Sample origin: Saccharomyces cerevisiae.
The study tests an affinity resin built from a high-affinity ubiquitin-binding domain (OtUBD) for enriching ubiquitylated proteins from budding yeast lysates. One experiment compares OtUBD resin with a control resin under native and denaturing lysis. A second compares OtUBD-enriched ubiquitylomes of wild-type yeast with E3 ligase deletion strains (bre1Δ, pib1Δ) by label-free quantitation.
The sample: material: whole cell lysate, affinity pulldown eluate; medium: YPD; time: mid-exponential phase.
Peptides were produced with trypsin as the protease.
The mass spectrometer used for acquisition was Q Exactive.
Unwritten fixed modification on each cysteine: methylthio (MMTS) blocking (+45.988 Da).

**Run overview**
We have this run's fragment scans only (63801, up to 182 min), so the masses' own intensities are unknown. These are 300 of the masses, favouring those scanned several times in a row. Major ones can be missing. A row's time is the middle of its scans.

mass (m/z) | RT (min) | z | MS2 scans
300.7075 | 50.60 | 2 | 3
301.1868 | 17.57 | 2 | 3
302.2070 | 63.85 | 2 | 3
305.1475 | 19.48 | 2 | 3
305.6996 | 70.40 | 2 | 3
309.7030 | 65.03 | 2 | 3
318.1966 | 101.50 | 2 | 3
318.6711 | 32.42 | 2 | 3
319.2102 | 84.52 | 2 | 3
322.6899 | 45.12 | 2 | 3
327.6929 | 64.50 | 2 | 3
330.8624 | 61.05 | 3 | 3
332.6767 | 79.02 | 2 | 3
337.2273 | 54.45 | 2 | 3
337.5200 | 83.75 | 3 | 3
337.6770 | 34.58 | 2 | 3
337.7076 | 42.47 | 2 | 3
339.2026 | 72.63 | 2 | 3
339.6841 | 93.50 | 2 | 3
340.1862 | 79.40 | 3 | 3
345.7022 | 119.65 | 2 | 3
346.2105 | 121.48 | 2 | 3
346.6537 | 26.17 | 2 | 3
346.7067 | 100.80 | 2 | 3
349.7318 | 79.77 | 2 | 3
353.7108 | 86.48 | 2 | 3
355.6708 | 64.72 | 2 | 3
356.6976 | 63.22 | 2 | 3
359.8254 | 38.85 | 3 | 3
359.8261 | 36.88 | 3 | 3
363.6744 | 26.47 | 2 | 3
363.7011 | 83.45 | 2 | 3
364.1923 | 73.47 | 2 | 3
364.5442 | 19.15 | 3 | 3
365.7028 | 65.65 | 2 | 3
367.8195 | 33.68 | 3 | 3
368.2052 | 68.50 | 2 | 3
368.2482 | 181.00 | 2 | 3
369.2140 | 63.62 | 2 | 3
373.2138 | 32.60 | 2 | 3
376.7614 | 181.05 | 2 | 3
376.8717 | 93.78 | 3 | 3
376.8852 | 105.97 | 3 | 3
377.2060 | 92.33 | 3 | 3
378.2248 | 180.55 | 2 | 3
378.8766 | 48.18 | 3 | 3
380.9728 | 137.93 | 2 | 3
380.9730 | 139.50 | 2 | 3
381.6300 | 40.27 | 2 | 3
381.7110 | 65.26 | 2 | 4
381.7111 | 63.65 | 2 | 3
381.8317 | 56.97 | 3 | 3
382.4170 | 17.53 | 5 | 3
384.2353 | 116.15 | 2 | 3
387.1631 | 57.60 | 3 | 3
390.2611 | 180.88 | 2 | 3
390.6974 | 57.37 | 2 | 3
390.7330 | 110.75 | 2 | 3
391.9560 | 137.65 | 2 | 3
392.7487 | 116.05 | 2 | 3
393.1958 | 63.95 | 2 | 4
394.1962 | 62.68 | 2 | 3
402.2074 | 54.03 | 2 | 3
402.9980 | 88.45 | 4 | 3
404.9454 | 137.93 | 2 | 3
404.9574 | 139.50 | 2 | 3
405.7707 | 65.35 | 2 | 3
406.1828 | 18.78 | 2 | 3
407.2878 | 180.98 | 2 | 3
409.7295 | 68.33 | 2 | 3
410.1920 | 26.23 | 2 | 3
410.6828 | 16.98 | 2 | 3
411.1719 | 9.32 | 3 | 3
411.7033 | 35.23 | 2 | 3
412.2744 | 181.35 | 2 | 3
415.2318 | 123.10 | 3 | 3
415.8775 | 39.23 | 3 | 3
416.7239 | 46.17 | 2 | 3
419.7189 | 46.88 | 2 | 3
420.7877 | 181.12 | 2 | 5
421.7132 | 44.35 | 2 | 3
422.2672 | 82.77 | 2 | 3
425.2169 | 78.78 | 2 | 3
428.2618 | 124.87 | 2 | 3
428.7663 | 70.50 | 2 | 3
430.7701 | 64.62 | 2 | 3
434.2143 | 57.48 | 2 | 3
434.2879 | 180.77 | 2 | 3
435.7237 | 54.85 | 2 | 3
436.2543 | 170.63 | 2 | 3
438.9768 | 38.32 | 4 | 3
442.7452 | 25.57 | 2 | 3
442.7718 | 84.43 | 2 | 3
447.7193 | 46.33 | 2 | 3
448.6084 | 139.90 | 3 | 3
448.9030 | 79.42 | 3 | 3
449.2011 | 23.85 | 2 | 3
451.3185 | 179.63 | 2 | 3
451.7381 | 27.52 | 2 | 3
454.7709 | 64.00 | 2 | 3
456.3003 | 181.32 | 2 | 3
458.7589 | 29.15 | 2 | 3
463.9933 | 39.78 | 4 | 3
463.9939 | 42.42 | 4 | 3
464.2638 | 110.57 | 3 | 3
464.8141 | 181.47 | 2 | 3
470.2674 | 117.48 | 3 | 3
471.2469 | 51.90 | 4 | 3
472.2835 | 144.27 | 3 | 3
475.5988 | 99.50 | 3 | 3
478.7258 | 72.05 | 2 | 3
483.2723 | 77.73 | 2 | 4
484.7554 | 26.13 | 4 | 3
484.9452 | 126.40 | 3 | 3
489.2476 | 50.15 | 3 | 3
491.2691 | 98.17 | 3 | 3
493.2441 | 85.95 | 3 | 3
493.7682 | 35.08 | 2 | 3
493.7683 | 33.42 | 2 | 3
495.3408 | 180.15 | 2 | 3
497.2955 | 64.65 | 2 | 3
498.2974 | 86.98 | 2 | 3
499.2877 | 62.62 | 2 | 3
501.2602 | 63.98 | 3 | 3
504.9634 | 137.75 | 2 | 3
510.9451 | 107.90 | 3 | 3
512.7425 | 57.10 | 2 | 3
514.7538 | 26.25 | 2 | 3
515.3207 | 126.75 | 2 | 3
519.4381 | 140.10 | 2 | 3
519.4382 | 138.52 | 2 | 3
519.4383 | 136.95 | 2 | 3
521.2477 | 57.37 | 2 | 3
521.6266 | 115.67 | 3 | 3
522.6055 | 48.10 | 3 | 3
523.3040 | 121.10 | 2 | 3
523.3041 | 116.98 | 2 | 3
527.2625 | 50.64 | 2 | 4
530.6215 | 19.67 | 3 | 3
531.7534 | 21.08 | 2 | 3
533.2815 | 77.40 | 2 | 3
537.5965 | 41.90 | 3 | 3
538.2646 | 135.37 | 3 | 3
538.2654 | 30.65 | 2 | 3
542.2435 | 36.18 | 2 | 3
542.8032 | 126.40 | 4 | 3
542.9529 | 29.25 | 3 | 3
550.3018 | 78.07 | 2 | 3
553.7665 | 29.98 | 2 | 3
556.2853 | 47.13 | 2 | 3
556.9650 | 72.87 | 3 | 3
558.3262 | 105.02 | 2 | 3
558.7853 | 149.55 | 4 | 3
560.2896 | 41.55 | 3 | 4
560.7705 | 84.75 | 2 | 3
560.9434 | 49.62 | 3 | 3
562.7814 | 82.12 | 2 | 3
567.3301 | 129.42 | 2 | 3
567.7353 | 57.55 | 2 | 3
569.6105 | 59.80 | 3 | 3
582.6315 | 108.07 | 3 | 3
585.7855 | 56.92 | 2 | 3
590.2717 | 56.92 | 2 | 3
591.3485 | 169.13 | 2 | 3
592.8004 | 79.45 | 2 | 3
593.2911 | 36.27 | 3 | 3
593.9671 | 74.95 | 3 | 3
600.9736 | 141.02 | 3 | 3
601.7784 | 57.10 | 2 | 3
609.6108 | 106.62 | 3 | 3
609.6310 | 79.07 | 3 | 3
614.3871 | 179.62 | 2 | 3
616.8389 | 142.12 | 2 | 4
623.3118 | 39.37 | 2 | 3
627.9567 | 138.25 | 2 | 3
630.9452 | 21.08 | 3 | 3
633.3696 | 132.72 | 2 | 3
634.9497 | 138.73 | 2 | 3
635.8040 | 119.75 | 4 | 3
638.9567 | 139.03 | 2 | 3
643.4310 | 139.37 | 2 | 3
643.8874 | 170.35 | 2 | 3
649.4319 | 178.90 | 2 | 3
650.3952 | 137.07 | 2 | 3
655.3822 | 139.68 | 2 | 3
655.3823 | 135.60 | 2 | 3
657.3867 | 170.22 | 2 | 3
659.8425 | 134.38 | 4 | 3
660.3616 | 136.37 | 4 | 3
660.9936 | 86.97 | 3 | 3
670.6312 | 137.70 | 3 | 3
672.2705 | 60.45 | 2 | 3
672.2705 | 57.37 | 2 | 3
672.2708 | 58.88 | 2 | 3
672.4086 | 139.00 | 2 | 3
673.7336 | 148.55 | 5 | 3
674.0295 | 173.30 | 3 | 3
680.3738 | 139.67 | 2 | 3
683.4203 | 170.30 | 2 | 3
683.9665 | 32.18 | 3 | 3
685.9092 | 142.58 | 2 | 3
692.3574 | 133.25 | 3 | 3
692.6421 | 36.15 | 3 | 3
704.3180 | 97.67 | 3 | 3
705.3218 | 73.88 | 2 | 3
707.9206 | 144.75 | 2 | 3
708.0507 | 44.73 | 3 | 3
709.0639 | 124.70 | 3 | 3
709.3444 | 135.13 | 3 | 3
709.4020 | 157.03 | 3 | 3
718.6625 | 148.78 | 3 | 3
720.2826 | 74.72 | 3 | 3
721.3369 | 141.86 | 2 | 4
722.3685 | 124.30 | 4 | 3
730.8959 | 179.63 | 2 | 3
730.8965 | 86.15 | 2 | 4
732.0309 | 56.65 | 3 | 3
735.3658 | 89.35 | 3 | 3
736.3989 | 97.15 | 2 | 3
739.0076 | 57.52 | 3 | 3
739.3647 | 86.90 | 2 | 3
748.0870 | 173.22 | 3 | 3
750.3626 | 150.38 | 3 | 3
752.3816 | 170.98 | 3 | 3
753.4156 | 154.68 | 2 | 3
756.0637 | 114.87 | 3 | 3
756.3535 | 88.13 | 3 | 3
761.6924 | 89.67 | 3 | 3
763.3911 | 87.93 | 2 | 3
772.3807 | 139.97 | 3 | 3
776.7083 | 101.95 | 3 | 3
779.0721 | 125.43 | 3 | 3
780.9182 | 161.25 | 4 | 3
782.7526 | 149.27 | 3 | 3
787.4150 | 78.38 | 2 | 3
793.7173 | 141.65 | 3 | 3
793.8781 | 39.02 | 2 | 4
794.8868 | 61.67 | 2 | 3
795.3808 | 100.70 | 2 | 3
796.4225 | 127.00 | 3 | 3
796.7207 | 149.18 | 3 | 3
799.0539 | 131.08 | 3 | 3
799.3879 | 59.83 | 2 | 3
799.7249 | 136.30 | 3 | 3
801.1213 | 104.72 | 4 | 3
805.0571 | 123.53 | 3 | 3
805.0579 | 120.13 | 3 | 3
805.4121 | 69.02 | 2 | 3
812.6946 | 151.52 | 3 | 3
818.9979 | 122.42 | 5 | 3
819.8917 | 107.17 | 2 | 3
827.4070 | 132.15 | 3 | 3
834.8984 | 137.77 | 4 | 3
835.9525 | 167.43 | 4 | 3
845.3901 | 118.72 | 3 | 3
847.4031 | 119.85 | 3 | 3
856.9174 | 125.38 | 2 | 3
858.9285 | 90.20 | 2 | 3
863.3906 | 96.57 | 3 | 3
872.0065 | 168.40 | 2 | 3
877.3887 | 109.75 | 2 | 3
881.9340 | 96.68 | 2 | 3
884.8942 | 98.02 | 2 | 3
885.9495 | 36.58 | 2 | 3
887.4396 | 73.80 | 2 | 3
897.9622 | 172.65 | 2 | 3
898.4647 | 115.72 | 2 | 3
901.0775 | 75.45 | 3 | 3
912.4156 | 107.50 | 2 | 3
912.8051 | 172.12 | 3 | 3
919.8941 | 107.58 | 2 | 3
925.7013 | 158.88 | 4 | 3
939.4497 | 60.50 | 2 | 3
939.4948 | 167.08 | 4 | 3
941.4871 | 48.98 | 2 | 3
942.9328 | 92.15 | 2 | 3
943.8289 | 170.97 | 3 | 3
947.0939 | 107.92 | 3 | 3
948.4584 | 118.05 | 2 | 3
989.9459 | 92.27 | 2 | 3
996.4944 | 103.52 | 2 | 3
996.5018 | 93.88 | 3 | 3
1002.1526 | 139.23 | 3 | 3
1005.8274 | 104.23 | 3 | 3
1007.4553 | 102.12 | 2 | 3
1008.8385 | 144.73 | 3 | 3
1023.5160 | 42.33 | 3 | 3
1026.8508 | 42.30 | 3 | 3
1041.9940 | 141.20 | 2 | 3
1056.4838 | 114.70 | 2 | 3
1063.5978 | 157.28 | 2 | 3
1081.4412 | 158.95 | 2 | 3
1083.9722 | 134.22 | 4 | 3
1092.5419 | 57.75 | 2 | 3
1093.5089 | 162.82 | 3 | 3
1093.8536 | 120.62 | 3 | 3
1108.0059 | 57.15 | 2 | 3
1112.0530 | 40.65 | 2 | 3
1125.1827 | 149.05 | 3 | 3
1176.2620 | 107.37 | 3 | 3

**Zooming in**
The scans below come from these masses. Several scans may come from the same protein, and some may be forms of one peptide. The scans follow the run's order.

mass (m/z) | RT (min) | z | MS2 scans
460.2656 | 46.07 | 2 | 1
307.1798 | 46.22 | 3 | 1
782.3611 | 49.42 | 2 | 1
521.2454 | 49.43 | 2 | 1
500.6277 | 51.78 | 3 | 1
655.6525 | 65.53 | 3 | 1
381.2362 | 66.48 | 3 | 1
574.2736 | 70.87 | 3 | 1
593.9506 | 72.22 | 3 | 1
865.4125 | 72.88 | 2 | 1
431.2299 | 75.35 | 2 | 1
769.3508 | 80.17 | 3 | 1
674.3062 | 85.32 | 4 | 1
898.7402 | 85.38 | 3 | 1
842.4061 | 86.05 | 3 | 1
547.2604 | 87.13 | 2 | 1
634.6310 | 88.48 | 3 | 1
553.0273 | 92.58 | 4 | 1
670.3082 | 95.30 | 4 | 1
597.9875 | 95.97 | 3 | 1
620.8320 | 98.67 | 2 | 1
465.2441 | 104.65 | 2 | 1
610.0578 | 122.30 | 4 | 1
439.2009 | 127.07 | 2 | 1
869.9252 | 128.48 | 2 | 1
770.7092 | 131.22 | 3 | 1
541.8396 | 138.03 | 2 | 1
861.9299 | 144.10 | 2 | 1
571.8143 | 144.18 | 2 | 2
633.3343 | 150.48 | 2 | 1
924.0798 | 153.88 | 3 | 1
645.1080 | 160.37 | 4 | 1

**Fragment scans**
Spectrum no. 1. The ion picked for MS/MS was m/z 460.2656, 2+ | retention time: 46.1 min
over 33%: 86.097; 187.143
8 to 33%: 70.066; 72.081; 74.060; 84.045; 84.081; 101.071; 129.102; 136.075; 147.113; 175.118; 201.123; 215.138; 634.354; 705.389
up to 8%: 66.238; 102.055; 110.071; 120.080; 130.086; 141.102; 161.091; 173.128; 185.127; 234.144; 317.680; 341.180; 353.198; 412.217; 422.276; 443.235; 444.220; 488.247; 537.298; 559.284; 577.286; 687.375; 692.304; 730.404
Fragment matches: imm P at 70.07, a1 at 74.06, imm K-NH3 at 84.08, imm L/I at 86.10, imm F at 120.08, y1-H2O at 129.10, y1-NH3 at 130.09, y1 at 147.11, int. IA at 185.13, a2 at 187.14, b2 at 215.14, y5 2+ at 317.68, int. PDK at 341.18, y6 2+ at 353.20, int. APDK at 412.22, y3 at 422.28, int. PDKF at 488.25, y4 at 537.30, y5 at 634.35, y6-H2O at 687.38, y6 at 705.39
Peptide call: TIAPDKFK, 0.99
From: Chitin synthase 3 (CHS3, P29465)

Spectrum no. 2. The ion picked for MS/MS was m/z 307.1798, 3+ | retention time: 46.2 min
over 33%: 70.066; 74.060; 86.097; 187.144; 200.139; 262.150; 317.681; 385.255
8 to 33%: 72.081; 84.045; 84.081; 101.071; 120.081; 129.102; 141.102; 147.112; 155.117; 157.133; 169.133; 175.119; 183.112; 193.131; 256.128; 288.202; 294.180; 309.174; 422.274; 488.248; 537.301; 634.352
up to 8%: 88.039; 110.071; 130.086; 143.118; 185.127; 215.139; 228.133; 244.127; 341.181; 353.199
Same neutral mass as scan 1, in a different charge state and at about the same time. Shared peaks include scan 1's b2, y1, y3, y4, y5, y5 2+ and y6 2+.
Fragment matches: imm P at 70.07, y1 2+ at 74.06, imm K-NH3 at 84.08, imm L/I at 86.10, imm D at 88.04, imm F at 120.08, y1-H2O at 129.10, y1-NH3 at 130.09, y1 at 147.11, int. IA-CO at 157.13, int. IA at 185.13, a2 at 187.14, b2 at 215.14, int. DK at 244.13, y2 at 294.18, y5 2+ at 317.68, int. PDK at 341.18, y6 2+ at 353.20, y3 at 422.27, int. PDKF at 488.25, y4 at 537.30, y5 at 634.35
Peptide call: TIAPDKFK, 0.99
From: Chitin synthase 3 (CHS3, P29465)

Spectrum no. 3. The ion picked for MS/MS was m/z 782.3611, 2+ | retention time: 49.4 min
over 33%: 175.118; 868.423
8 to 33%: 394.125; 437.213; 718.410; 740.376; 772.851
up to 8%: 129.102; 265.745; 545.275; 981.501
Fragment matches: y1 at 175.12, b3 at 394.13, y4 at 545.28, parent-H2O 2+ at 772.85, y7 at 868.42, y8 at 981.50
Peptide call: YDDSTIPPENQQR as its M+1 isotope, 0.90
From: Chitin synthase 3 (CHS3, P29465)

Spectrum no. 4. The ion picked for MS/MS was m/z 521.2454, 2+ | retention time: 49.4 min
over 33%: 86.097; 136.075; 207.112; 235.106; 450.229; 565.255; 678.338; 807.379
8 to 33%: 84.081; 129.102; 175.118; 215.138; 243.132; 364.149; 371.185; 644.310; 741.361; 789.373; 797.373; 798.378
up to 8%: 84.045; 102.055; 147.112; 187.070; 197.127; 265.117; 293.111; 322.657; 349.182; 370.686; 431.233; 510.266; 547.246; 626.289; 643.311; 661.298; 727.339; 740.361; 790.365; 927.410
Fragment matches: imm E-H2O at 84.05, imm L/I at 86.10, imm E at 102.06, imm Y at 136.08, y1 at 175.12, a2 at 207.11, int. EL-CO at 215.14, b2 at 235.11, int. EL at 243.13, int. YE-CO at 265.12, int. YE at 293.11, y3 at 349.18, b3 at 364.15, y4 at 450.23, y5-H2O at 547.25, y5 at 565.26, y6 at 678.34, y7-H2O at 789.37, y7 at 807.38
Peptide call: AYELDTSSR, 0.99
From: Chitin synthase 3 (CHS3, P29465)

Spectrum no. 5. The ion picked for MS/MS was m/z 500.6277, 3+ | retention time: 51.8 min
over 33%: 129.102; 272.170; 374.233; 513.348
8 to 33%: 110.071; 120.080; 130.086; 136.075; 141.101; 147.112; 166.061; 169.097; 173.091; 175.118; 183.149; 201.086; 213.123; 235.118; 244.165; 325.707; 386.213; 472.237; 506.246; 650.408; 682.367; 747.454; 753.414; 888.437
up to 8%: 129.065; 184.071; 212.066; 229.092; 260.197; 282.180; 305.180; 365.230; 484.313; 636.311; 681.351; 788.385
Fragment matches: imm H at 110.07, y1-H2O at 129.10, y1-NH3 at 130.09, a2 at 141.10, y1 at 147.11, b2 at 169.10, y2 at 244.17, b3 at 282.18, y5 2+ at 325.71, y6 2+ at 374.23, int. KEVD at 472.24, y4 at 513.35, y5 at 650.41, y6 at 747.45, b7 at 753.41
Peptide call: APLKEVDPHLRPK, 0.99
From: Chitin synthase 3 (CHS3, P29465)

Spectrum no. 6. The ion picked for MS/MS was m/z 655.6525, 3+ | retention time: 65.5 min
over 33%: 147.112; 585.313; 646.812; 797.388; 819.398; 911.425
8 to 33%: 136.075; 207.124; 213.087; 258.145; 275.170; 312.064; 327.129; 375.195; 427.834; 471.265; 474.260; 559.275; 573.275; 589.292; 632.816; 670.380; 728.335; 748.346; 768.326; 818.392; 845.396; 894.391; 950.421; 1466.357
Fragment matches: imm Y at 136.08, y1 at 147.11, int. PD at 213.09, y2-NH3 at 258.15, y2 at 275.17, int. NPD at 327.13, b4 at 471.27, b10 2+ at 573.28, b5 at 585.31, b11 2+ at 646.81, b12 2+ at 728.34, b7 at 797.39, y6 at 819.40, b14 2+ at 845.40, b8-NH3 at 894.39, b8 at 911.43
Peptide call: SRLNNPDNPHFYYAQK as its M+1 isotope, 0.99
From: Chitin synthase 3 (CHS3, P29465)

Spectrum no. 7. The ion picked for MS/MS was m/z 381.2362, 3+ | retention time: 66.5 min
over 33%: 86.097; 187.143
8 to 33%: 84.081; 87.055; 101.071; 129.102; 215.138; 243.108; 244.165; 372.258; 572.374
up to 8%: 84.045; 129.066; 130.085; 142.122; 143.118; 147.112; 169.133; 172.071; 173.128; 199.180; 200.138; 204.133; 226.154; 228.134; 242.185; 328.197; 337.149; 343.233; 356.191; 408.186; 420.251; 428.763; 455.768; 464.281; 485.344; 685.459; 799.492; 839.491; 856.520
Fragment matches: imm K-NH3 at 84.08, imm L/I at 86.10, imm N at 87.06, int. AG-CO at 101.07, int. AG at 129.07, y1-H2O at 129.10, y1-NH3 at 130.09, y1 at 147.11, int. GN at 172.07, a2 at 187.14, int. NL-CO at 200.14, b2 at 215.14, y2-H2O at 226.15, int. NL at 228.13, int. IK at 242.19, int. AGN at 243.11, y2 at 244.17, y6 2+ at 343.23, int. IAGN at 356.19, y3 at 372.26, y8-NH3 2+ at 420.25, y8 2+ at 428.76, y9-NH3 2+ at 455.77, y9 2+ at 464.28, y4 at 485.34, y5 at 572.37, y6 at 685.46, y7 at 799.49, y8-NH3 at 839.49, y8 at 856.52
Peptide call: TIAGNLSIKPK, 0.99
From: Probable transporter AQR1 (AQR1, P53943)

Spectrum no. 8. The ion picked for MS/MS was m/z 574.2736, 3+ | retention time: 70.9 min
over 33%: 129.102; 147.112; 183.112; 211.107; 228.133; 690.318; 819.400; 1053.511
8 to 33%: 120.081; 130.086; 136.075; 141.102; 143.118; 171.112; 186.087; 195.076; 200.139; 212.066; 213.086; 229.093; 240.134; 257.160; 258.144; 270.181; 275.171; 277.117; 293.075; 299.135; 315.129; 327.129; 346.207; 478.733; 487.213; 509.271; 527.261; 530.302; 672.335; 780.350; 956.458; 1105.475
Fragment matches: imm F at 120.08, y1-H2O at 129.10, y1-NH3 at 130.09, imm Y at 136.08, y1 at 147.11, a2 at 200.14, b2-NH3 at 211.11, int. PD at 213.09, b2 at 228.13, int. NN at 229.09, y2-H2O at 257.16, y2-NH3 at 258.14, y2 at 275.17, int. NPD at 327.13, y3 at 346.21, y7 2+ at 478.73, y4 at 509.27, y8 2+ at 527.26, y5 at 672.34, y11 2+ at 690.32, y6 at 819.40, y7 at 956.46, y8 at 1053.51
Peptide call: LNNPDNPHFYYAQK, 0.99
From: Chitin synthase 3 (CHS3, P29465)

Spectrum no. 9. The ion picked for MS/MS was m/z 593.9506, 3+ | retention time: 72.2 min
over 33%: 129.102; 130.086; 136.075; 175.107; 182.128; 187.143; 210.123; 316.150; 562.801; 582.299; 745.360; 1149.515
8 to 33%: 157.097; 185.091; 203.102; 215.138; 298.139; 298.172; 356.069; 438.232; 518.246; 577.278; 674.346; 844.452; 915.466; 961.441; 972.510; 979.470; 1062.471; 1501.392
Fragment matches: y1-H2O at 129.10, y1-NH3 at 130.09, imm Y at 136.08, a2 at 175.11, b2-H2O at 185.09, int. TL-CO at 187.14, b2 at 203.10, int. TL at 215.14, int. LDS-H2O at 298.14, b3-H2O at 298.17, int. LDS at 316.15, b5 at 518.25, y5 at 582.30, y6 at 745.36, y8 at 961.44, y10 at 1149.52
Peptide call: TTLDSLSTTDYPNSHK, 0.90
From: Chitin synthase 3 (CHS3, P29465)

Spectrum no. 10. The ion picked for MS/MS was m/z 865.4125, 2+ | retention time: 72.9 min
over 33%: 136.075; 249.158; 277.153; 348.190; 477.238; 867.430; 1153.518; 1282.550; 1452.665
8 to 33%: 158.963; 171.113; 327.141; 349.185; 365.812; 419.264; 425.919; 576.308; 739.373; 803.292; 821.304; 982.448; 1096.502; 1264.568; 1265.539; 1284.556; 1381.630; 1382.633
Fragment matches: imm Y at 136.08, int. AV at 171.11, a2 at 249.16, b2 at 277.15, b3 at 348.19, y3 at 349.19, y4 at 477.24, b5 at 576.31, y6 at 739.37, y7 at 867.43, y8 at 982.45, y9 at 1096.50, b10 at 1153.52, y11-H2O at 1264.57, y11-NH3 at 1265.54, y11 at 1282.55, y12 at 1381.63, y12 13C at 1382.63, y13 at 1452.67
Peptide call: LYAVEGNDQYVQSSR as its M+1 isotope, 0.99
From: Sporulation protein RMD8 (RMD8, P43620)

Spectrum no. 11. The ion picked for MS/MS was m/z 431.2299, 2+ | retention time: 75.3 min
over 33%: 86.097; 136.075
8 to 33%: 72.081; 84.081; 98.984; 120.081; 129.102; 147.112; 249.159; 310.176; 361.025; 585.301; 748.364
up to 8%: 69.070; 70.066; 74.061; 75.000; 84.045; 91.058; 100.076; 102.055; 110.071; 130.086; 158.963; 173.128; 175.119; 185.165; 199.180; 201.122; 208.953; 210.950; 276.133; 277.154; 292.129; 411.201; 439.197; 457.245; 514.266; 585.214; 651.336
Fragment matches: imm K-NH3 at 84.08, imm L/I at 86.10, imm F at 120.08, y1-H2O at 129.10, y1-NH3 at 130.09, imm Y at 136.08, y1 at 147.11, a2 at 249.16, int. AGF at 276.13, b2 at 277.15, int. YAG at 292.13, y2 at 310.18, int. YAGF at 439.20, y3 at 457.25, y4 at 514.27, y5 at 585.30, y6 at 748.36
Peptide call: IYAGFYK, 0.99
From: Chitin synthase 3 (CHS3, P29465)

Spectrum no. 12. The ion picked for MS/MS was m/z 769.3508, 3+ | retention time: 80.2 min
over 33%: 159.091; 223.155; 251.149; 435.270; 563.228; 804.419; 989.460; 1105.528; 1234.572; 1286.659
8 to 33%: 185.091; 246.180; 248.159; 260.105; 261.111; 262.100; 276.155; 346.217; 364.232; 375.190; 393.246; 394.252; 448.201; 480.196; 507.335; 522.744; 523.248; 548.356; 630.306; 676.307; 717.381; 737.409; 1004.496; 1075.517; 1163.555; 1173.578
Fragment matches: imm W at 159.09, b2-CH4SO at 185.09, y2 at 248.16, b8 2+ at 480.20, y6 at 717.38, y7 at 804.42, y9 at 1105.53, y10 at 1234.57
Peptide call: TM[Oxidation]DKHTNDIEDWSNNIQTK, 0.90
From: Chitin synthase 3 (CHS3, P29465)

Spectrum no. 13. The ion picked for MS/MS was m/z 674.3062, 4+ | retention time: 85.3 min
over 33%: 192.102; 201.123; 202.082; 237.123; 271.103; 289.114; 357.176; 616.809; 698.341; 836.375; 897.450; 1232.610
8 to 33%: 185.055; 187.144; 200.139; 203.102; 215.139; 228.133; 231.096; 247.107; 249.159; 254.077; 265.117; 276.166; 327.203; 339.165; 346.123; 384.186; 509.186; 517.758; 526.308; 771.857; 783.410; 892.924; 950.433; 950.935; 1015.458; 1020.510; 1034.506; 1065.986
Fragment matches: b2-NH3 at 185.06, int. LT-CO at 187.14, int. SI at 201.12, b2 at 202.08, int. TE-CO at 203.10, int. LT at 215.14, int. TE at 231.10, int. YT-CO at 237.12, int. YT-H2O at 247.11, int. YT at 265.12, b3-H2O at 271.10, y2 at 276.17, b3 at 289.11, int. TED at 346.12, b4-H2O at 384.19, int. YTED at 509.19, y8 2+ at 517.76, y4 at 526.31, y10 2+ at 616.81, y11 2+ at 698.34, y12 2+ at 771.86, y6 at 783.41, y13 2+ at 836.38, y14 2+ at 892.92, y7 at 897.45, y15 2+ at 950.43, y15 2+ 13C at 950.94, y8 at 1034.51, y10 at 1232.61
Peptide call: SNSIYTEDIEM[Oxidation]YPTHNEQHLTR, 0.99
From: Probable transporter AQR1 (AQR1, P53943)

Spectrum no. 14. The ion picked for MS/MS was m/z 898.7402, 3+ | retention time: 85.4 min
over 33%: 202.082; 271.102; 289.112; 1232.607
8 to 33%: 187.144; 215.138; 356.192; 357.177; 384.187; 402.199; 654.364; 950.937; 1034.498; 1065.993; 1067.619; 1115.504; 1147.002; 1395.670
The same neutral mass as scan 13, in a different charge state and at about the same time. The peaks in common include that scan's b2, b3, y8 and y10.
Fragment matches: int. LT-CO at 187.14, b2 at 202.08, int. LT at 215.14, b3-H2O at 271.10, b3 at 289.11, b4-H2O at 384.19, b4 at 402.20, y5 at 654.36, y8 at 1034.50, y18 2+ at 1147.00, y10 at 1232.61, y11 at 1395.67
Peptide call: SNSIYTEDIEM[Oxidation]YPTHNEQHLTR, 0.90
From: Probable transporter AQR1 (AQR1, P53943)

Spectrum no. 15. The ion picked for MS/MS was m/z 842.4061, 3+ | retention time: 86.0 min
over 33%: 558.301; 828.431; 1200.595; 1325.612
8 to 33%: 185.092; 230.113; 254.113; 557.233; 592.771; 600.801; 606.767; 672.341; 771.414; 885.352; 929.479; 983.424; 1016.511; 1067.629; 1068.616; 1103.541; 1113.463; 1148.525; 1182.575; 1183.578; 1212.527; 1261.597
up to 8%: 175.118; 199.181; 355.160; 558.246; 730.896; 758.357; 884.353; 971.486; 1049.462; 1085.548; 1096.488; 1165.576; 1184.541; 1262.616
Fragment matches: y1 at 175.12, int. PS at 185.09, b2 at 230.11, b9 2+ at 557.23, y5 at 558.30, y12 2+ at 600.80, b10 2+ at 606.77, y6 at 672.34, y7 at 771.41, y8 at 828.43, b7 at 885.35, y9 at 929.48, y10 at 1016.51, b9-CH4SO at 1049.46, y11 at 1103.54, b9 at 1113.46, b10-CH4SO at 1148.53, y12-H2O at 1182.58, y12-NH3 at 1183.58, a10 at 1184.54, y12 at 1200.60, b10 at 1212.53, b11 at 1325.61
Peptide call: TQEQM[Oxidation]NHLDVLPSSTGVNPNATR, 0.99
From: Chitin synthase 3 (CHS3, P29465)

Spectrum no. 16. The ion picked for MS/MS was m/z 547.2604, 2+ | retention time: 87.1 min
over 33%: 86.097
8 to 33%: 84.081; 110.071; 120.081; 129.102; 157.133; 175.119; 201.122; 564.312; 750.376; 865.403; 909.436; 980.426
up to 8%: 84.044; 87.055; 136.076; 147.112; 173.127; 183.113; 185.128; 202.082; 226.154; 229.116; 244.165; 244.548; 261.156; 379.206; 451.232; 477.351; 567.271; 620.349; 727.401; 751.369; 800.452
Fragment matches: imm E-H2O at 84.04, imm L/I at 86.10, imm F at 120.08, y1 at 175.12, a2 at 201.12, b2 at 229.12, y3 at 451.23, y4 at 564.31, y6 at 750.38, y7 at 865.40, y8 at 980.43
Peptide call: IDDGELFER, 0.99
From: DNA damage response protein kinase DUN1 (DUN1, P39009)

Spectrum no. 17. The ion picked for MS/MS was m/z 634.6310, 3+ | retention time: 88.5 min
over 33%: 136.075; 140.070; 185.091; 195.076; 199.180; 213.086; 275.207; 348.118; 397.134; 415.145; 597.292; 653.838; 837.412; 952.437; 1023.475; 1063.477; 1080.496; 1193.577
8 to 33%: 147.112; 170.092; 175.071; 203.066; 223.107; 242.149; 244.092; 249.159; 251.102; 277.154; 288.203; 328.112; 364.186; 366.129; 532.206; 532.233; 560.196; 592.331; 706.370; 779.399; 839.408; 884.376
Fragment matches: imm Y at 136.08, y1 at 147.11, int. DS-CO at 175.07, int. DS at 203.07, b2-H2O at 213.09, int. SY-CO at 223.11, int. LQ at 242.15, int. QD at 244.09, int. YL-CO at 249.16, int. SY at 251.10, y2 at 275.21, int. YL at 277.15, b3-H2O at 328.11, int. DSY-H2O at 348.12, int. SYL at 364.19, int. DSY at 366.13, b4-H2O at 415.15, y9-NH3 2+ at 532.23, y5 at 592.33, y10 2+ at 597.29, y11 2+ at 653.84, y6 at 706.37, y7 at 837.41, y8 at 952.44, y9-NH3 at 1063.48, y9 at 1080.50, y10 at 1193.58
Peptide call: ETDSYLLQDMNTTDKK, 0.99
From: Chitin synthase 3 (CHS3, P29465)

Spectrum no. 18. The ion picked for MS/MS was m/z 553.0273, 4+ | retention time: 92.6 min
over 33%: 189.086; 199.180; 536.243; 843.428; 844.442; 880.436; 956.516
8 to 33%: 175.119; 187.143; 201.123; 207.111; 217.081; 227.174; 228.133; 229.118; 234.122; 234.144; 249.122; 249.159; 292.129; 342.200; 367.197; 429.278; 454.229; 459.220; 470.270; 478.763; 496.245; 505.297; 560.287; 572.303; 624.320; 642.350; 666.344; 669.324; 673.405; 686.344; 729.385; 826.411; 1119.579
Fragment matches: a2 at 189.09, int. LS at 201.12, b2 at 217.08, int. LN at 228.13, y2 at 234.14, int. GAY at 292.13, b3 at 459.22, int. K[GG]LN at 470.27, y9 2+ at 478.76, y5 at 505.30, y10 2+ at 560.29, b4 at 572.30, y12 2+ at 624.32, y6 at 642.35, b5-NH3 at 669.32, b5 at 686.34, y7 at 729.39, y8-NH3 at 826.41, y8 at 843.43, y9 at 956.52, y10 at 1119.58
Peptide call: SEK[GG]LNFEGAYINSHGTLSK, 0.90
From: Probable transporter AQR1 (AQR1, P53943)

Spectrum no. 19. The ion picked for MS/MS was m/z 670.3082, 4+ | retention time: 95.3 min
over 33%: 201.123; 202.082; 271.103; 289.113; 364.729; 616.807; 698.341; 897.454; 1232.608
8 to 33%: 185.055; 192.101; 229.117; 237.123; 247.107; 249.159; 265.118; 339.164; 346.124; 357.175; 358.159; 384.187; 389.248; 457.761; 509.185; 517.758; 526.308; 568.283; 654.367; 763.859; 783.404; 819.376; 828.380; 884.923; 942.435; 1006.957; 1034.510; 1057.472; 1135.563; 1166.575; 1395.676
Against scan 13, this peptide measures about 15.99 Da lighter. Recurring here: scan 13's y4, y6, y7, y8, y8 2+, y10, y10 2+ and y11 2+. Shifted by that mass, divided by the ion's charge: that scan's y12 2+ to 763.86, y13 2+ to 828.38, y14 2+ to 884.92, y15 2+ to 942.44.
Fragment matches: b2-NH3 at 185.06, int. SI at 201.12, b2 at 202.08, int. DI at 229.12, int. YT-CO at 237.12, int. YT-H2O at 247.11, int. YT at 265.12, b3-H2O at 271.10, b3 at 289.11, int. TED at 346.12, int. EDI at 358.16, b4-H2O at 384.19, y3 at 389.25, int. YTED at 509.19, y8 2+ at 517.76, y4 at 526.31, y9 2+ at 568.28, y10 2+ at 616.81, y5 at 654.37, y11 2+ at 698.34, y12 2+ at 763.86, y6 at 783.40, y13-H2O 2+ at 819.38, y13 2+ at 828.38, y14 2+ at 884.92, y7 at 897.45, y15 2+ at 942.44, y16 2+ at 1006.96, y8 at 1034.51, y17 2+ at 1057.47, y9 at 1135.56, y10 at 1232.61, y11 at 1395.68
Peptide call: SNSIYTEDIEMYPTHNEQHLTR, 0.99
From: Probable transporter AQR1 (AQR1, P53943)

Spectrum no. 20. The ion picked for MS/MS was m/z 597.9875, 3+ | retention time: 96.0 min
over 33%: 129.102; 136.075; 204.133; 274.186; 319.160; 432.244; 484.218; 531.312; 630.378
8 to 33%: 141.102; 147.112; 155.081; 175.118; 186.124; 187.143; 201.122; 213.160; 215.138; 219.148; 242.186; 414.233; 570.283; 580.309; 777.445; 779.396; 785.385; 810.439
Fragment matches: y1-H2O at 129.10, y1 at 147.11, y2-H2O at 186.12, y2 at 204.13, b2 at 242.19, y3 at 319.16, y4-H2O at 414.23, y4 at 432.24, y5 at 531.31, y6 at 630.38, y7 at 777.45
Peptide call: LKNNEVSTEFVVIN[Deamidated]GK, 0.99
From: Chitin synthase 3 (CHS3, P29465)

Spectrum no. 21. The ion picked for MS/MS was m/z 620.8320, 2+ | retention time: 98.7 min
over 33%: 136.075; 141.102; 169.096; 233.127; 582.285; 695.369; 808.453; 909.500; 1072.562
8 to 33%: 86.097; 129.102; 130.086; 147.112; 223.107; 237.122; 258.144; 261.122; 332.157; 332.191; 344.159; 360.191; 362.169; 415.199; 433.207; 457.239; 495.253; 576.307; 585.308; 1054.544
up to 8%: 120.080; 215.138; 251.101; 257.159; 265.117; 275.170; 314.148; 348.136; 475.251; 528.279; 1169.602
Fragment matches: imm L/I at 86.10, y1-H2O at 129.10, y1-NH3 at 130.09, imm Y at 136.08, a2 at 141.10, y1 at 147.11, b2 at 169.10, int. TL at 215.14, int. SY-CO at 223.11, int. PY-CO at 233.13, int. YT-CO at 237.12, int. SY at 251.10, y2-H2O at 257.16, y2-NH3 at 258.14, int. PY at 261.12, int. YT at 265.12, y2 at 275.17, b3-H2O at 314.15, b3 at 332.16, y3 at 332.19, int. PYT-H2O at 344.16, int. PYT at 362.17, b4-H2O at 415.20, b4 at 433.21, int. PYTL at 475.25, y4 at 495.25, b5-H2O at 528.28, y10-H2O 2+ at 576.31, y5 at 582.29, y10 2+ at 585.31, y6 at 695.37, y7 at 808.45, y8 at 909.50, y9-H2O at 1054.54, y9 at 1072.56
Peptide call: APYTLLSYGQK, 0.99
From: Probable transporter AQR1 (AQR1, P53943)

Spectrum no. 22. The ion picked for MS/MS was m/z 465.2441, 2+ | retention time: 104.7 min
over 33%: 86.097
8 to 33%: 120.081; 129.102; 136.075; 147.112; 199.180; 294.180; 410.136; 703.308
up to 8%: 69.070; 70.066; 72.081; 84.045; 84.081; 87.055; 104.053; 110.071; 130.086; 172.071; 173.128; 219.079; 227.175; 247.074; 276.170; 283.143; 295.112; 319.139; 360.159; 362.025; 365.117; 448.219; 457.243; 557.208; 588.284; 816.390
Fragment matches: imm K-NH3 at 84.08, imm L/I at 86.10, imm M at 104.05, imm F at 120.08, y1-H2O at 129.10, y1-NH3 at 130.09, imm Y at 136.08, y1 at 147.11, a2 at 199.18, int. DM-CO at 219.08, b2 at 227.18, int. DM at 247.07, y2-H2O at 276.17, y2 at 294.18, int. MY at 295.11, int. IDM at 360.16, int. DMY at 410.14, y3 at 457.24, int. DMYF at 557.21, y4 at 588.28, y5 at 703.31, y6 at 816.39
Peptide call: IIDMYFK, 0.99
From: Probable transporter AQR1 (AQR1, P53943)

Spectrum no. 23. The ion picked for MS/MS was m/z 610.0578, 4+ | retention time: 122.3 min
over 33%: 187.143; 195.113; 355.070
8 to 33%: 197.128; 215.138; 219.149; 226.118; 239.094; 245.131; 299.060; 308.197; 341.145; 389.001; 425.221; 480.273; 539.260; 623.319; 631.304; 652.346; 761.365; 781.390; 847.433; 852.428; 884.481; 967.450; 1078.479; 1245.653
Fragment matches: int. PQD at 341.15, y3 at 425.22, y4 at 539.26, b11 2+ at 623.32, y5 at 652.35, y6 at 781.39, b7 at 847.43, y7 at 852.43, y8 at 967.45, y9-NH3 at 1078.48, b11 at 1245.65
Peptide call: KFEQDKAN[Deamidated]GLIPQDAEINMFK, 0.90
From: Probable transporter AQR1 (AQR1, P53943)

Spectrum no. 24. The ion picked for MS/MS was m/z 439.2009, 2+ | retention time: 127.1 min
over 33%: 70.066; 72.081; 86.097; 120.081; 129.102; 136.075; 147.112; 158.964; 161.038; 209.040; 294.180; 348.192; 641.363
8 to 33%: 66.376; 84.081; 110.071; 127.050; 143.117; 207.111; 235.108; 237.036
Fragment matches: imm K-NH3 at 84.08, imm L/I at 86.10, imm F at 120.08, y1-H2O at 129.10, y1 at 147.11, int. SF-CO at 207.11, a2 at 209.04, int. SF at 235.11, b2 at 237.04, y2 at 294.18, int. SFL at 348.19, y5 at 641.36
Peptide call: SCSFLFK, 0.80
From: DNA damage response protein kinase DUN1 (DUN1, P39009), if the peptide is right

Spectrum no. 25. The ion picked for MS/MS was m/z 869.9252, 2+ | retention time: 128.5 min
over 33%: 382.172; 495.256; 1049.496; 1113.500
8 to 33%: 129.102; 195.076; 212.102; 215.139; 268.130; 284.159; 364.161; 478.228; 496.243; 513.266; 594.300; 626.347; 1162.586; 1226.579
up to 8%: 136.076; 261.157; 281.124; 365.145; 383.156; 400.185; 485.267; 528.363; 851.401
Fragment matches: y1-H2O at 129.10, b2-NH3 at 195.08, b2 at 212.10, int. TL at 215.14, y2 at 261.16, b3-H2O at 281.12, b4-H2O at 382.17, b4-NH3 at 383.16, b4 at 400.19, a5 at 485.27, b5-H2O at 495.26, b5-NH3 at 496.24, b5 at 513.27, y4 at 594.30, b6 at 626.35, y7-CH4SO at 851.40, y9-CH4SO at 1049.50, y9 at 1113.50, y10-CH4SO at 1162.59, y10 at 1226.58
Peptide call: NPSTLLPTSSM[Oxidation]FWNK, 0.90
From: Chitin synthase 3 (CHS3, P29465)

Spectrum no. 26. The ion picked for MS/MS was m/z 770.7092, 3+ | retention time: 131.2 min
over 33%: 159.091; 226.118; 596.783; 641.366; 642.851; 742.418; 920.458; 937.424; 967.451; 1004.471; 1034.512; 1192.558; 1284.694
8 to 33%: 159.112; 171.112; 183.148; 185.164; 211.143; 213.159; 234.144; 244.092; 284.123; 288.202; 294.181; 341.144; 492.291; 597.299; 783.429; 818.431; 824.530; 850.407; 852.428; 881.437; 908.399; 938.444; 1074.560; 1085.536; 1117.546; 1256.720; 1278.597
Fragment matches: int. AN[Deamidated]G at 244.09, y2 at 294.18, int. PQD at 341.14, y10 2+ at 596.78, y7 at 852.43, y8 at 967.45, b9 at 1004.47, b10 at 1117.55, y10 at 1192.56
Peptide call: FEQDKAN[Deamidated]GLIPQDAEINMFK as its M+1 isotope, 0.65
From: Probable transporter AQR1 (AQR1, P53943), if the peptide is right

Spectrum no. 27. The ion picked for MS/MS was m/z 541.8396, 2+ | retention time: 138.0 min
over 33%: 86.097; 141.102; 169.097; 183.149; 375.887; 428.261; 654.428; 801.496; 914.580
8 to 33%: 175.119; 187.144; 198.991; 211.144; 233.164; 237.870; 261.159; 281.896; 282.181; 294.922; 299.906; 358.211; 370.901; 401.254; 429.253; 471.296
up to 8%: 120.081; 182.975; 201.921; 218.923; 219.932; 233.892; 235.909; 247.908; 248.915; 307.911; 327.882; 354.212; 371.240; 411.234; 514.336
Fragment matches: imm L/I at 86.10, imm F at 120.08, a2 at 141.10, b2 at 169.10, y1 at 175.12, int. PI-CO at 183.15, int. PI at 211.14, int. IF-CO at 233.16, int. IF at 261.16, b3 at 282.18, y3-NH3 at 354.21, int. PIF at 358.21, y3 at 371.24, y7 2+ at 401.25, b4-H2O at 411.23, y4 at 428.26, b4 at 429.25, int. PIFL at 471.30, y6 at 654.43, y7 at 801.50, y8 at 914.58
Peptide call: APIFLLGPVR, 0.99
From: Probable transporter AQR1 (AQR1, P53943)

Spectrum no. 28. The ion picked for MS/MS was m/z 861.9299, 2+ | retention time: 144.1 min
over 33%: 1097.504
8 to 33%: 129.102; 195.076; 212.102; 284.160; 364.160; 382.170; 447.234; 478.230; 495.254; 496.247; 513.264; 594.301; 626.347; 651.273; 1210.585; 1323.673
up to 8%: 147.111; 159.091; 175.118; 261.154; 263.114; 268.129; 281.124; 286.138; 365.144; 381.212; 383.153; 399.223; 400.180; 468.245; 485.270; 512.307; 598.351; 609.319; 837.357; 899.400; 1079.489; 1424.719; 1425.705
Against scan 25, the neutral mass is about 15.99 Da lighter. The peaks in common include scan 25's b2, b4, b5, b6, y2 and y4. Moved by the same mass: that scan's y9 to 1097.50, y10 to 1210.59.
Fragment matches: y1-H2O at 129.10, y1 at 147.11, imm W at 159.09, b2-NH3 at 195.08, b2 at 212.10, y2 at 261.15, int. PST-H2O at 268.13, b3-H2O at 281.12, int. PST at 286.14, b4-H2O at 382.17, b4-NH3 at 383.15, int. PSTL at 399.22, b4 at 400.18, y3 at 447.23, a5 at 485.27, b5-H2O at 495.25, int. PSTLL at 512.31, b5 at 513.26, y4 at 594.30, a6 at 598.35, b6-NH3 at 609.32, b6 at 626.35, int. PTSSMF at 651.27, y7 at 899.40, y9-H2O at 1079.49, y9 at 1097.50, y10 at 1210.59, y11 at 1323.67, y12 at 1424.72
Peptide call: NPSTLLPTSSMFWNK, 0.99
From: Chitin synthase 3 (CHS3, P29465)

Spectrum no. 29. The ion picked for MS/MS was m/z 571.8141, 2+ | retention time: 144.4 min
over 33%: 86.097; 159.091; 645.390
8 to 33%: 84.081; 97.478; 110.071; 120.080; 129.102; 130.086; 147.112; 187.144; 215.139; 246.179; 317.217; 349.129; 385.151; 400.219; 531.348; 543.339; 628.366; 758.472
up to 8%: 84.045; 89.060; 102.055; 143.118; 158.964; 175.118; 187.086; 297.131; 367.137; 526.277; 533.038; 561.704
Fragment matches: a1 at 84.05, imm K-NH3 at 84.08, imm L/I at 86.10, y1-H2O at 129.10, y1-NH3 at 130.09, y1 at 147.11, imm W at 159.09, int. TL-CO at 187.14, int. TL at 215.14, y2 at 246.18, y3 at 317.22, b3-H2O at 367.14, b3 at 385.15, int. NTLA at 400.22, y5 at 531.35, y6-NH3 at 628.37, y6 at 645.39, y7 at 758.47
Peptide call: [Gln->pyro-Glu]-QSWLNTLAVK, 0.99
From: Probable transporter AQR1 (AQR1, P53943)

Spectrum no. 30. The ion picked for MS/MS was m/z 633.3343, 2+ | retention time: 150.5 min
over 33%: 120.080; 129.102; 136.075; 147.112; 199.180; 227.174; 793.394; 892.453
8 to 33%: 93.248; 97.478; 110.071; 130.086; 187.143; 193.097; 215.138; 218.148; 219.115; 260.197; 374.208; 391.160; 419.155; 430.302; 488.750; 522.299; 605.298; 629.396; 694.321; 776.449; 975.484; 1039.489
Fragment matches: y1-H2O at 129.10, y1-NH3 at 130.09, y1 at 147.11, a2 at 199.18, b2 at 227.17, y2 at 260.20, b3 at 374.21, y4 at 430.30, y6 at 694.32, y7 at 793.39, y8 at 892.45, y9 at 1039.49
Peptide call: LLM[Oxidation]VVCDGLIK, 0.99
From: Chitin synthase 3 (CHS3, P29465)

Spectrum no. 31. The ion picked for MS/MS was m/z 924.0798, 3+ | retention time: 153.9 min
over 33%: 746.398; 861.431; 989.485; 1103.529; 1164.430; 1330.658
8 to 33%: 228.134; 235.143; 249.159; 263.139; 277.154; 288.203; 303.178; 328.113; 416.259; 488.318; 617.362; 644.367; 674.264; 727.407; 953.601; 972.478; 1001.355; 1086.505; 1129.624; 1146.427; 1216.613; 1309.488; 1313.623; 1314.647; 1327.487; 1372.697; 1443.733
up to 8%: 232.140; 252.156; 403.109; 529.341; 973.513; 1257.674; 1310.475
Fragment matches: int. LN at 228.13, int. YL-CO at 249.16, int. YL at 277.15, y2 at 288.20, int. DDP at 328.11, int. N[Deamidated]GDD at 403.11, y4 at 488.32, y5 at 617.36, b7 at 674.26, y6 at 746.40, y7 at 861.43, y8 at 989.49, b10 at 1001.36, y9-NH3 at 1086.51, y9 at 1103.53, b11-H2O at 1146.43, b11 at 1164.43, y10 at 1216.61, b12-H2O at 1309.49, b12-NH3 at 1310.48, y11-NH3 at 1313.62, b12 at 1327.49, y11 at 1330.66, y12 at 1443.73
Peptide call: TGLN[Deamidated]GDDPDDYYLNLNQDEESLLR, 0.85
From: Chitin synthase 3 (CHS3, P29465)

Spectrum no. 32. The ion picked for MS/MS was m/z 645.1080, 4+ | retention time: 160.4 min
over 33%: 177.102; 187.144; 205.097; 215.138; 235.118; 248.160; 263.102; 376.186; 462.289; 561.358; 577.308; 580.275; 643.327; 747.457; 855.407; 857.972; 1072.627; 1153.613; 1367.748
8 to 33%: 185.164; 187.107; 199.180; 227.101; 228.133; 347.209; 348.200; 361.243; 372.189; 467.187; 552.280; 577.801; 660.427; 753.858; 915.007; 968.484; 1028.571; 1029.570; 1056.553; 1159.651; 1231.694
Fragment matches: b3 at 228.13, y2 at 248.16, int. LPH at 348.20, y3 at 361.24, int. FDL at 376.19, y4 at 462.29, y5 at 561.36, int. PHIHAS at 643.33, y6 at 660.43, y7 at 747.46, y16 2+ at 857.97, y19 2+ at 1028.57, y10 at 1072.63, y11 at 1159.65, y13 at 1367.75
Peptide call: AVGFFDLLPHIHASPDISVVTLTK, 0.99
From: Adenylate cyclase (CYR1, P08678)

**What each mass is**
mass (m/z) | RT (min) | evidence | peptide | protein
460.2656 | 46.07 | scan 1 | TIAPDKFK | CHS3
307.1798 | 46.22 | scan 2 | TIAPDKFK | CHS3
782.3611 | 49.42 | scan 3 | YDDSTIPPENQQR as its M+1 isotope | CHS3
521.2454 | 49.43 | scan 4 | AYELDTSSR | CHS3
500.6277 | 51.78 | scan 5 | APLKEVDPHLRPK | CHS3
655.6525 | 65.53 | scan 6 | SRLNNPDNPHFYYAQK as its M+1 isotope | CHS3
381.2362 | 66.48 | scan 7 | TIAGNLSIKPK | AQR1
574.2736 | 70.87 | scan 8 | LNNPDNPHFYYAQK | CHS3
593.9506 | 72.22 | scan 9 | TTLDSLSTTDYPNSHK | CHS3
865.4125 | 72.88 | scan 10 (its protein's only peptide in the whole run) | LYAVEGNDQYVQSSR as its M+1 isotope | RMD8 (rests on one peptide)
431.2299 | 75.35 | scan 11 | IYAGFYK | CHS3
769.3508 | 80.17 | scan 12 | TM[Oxidation]DKHTNDIEDWSNNIQTK | CHS3
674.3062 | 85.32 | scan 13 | SNSIYTEDIEM[Oxidation]YPTHNEQHLTR | AQR1
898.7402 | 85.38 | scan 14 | SNSIYTEDIEM[Oxidation]YPTHNEQHLTR | AQR1
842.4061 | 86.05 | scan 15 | TQEQM[Oxidation]NHLDVLPSSTGVNPNATR | CHS3
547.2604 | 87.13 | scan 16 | IDDGELFER | DUN1
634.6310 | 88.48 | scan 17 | ETDSYLLQDMNTTDKK | CHS3
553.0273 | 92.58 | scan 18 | SEK[GG]LNFEGAYINSHGTLSK | AQR1
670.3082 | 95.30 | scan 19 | SNSIYTEDIEMYPTHNEQHLTR | AQR1
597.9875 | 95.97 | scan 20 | LKNNEVSTEFVVIN[Deamidated]GK | CHS3
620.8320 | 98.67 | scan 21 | APYTLLSYGQK | AQR1
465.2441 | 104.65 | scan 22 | IIDMYFK | AQR1
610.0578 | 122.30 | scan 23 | KFEQDKAN[Deamidated]GLIPQDAEINMFK | AQR1
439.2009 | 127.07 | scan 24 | SCSFLFK (uncertain) | DUN1, if the peptide is right
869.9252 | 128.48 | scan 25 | NPSTLLPTSSM[Oxidation]FWNK | CHS3
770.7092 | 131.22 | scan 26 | FEQDKAN[Deamidated]GLIPQDAEINMFK as its M+1 isotope (uncertain) | AQR1, if the peptide is right
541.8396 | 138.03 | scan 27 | APIFLLGPVR | AQR1
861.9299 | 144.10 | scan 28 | NPSTLLPTSSMFWNK | CHS3
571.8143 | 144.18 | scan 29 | [Gln->pyro-Glu]-QSWLNTLAVK | AQR1
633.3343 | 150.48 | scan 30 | LLM[Oxidation]VVCDGLIK | CHS3
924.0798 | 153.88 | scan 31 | TGLN[Deamidated]GDDPDDYYLNLNQDEESLLR | CHS3
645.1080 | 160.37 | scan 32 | AVGFFDLLPHIHASPDISVVTLTK | CYR1

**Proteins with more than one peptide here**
- Scans 1, 2, 3, 4, 5, 6, 8, 9, 11, 12, 15, 17, 20, 25, 28, 30 and 31: 15 peptides of Chitin synthase 3 (CHS3, P29465). These scans cover residues 2-25, 47-85, 104-119, 235-259, 493-524, 598-612, 670-696, 742-761 and 980-987 of its 1165 residues.
- Scans 7, 13, 14, 18, 19, 21, 22, 23, 27 and 29: 8 peptides of Probable transporter AQR1 (AQR1, P53943). These scans cover residues 4-25, 36-54, 89-99, 282-292, 298-307, 399-405, 410-430 and 563-572 of its 586 residues. Scan 26 may belong here too.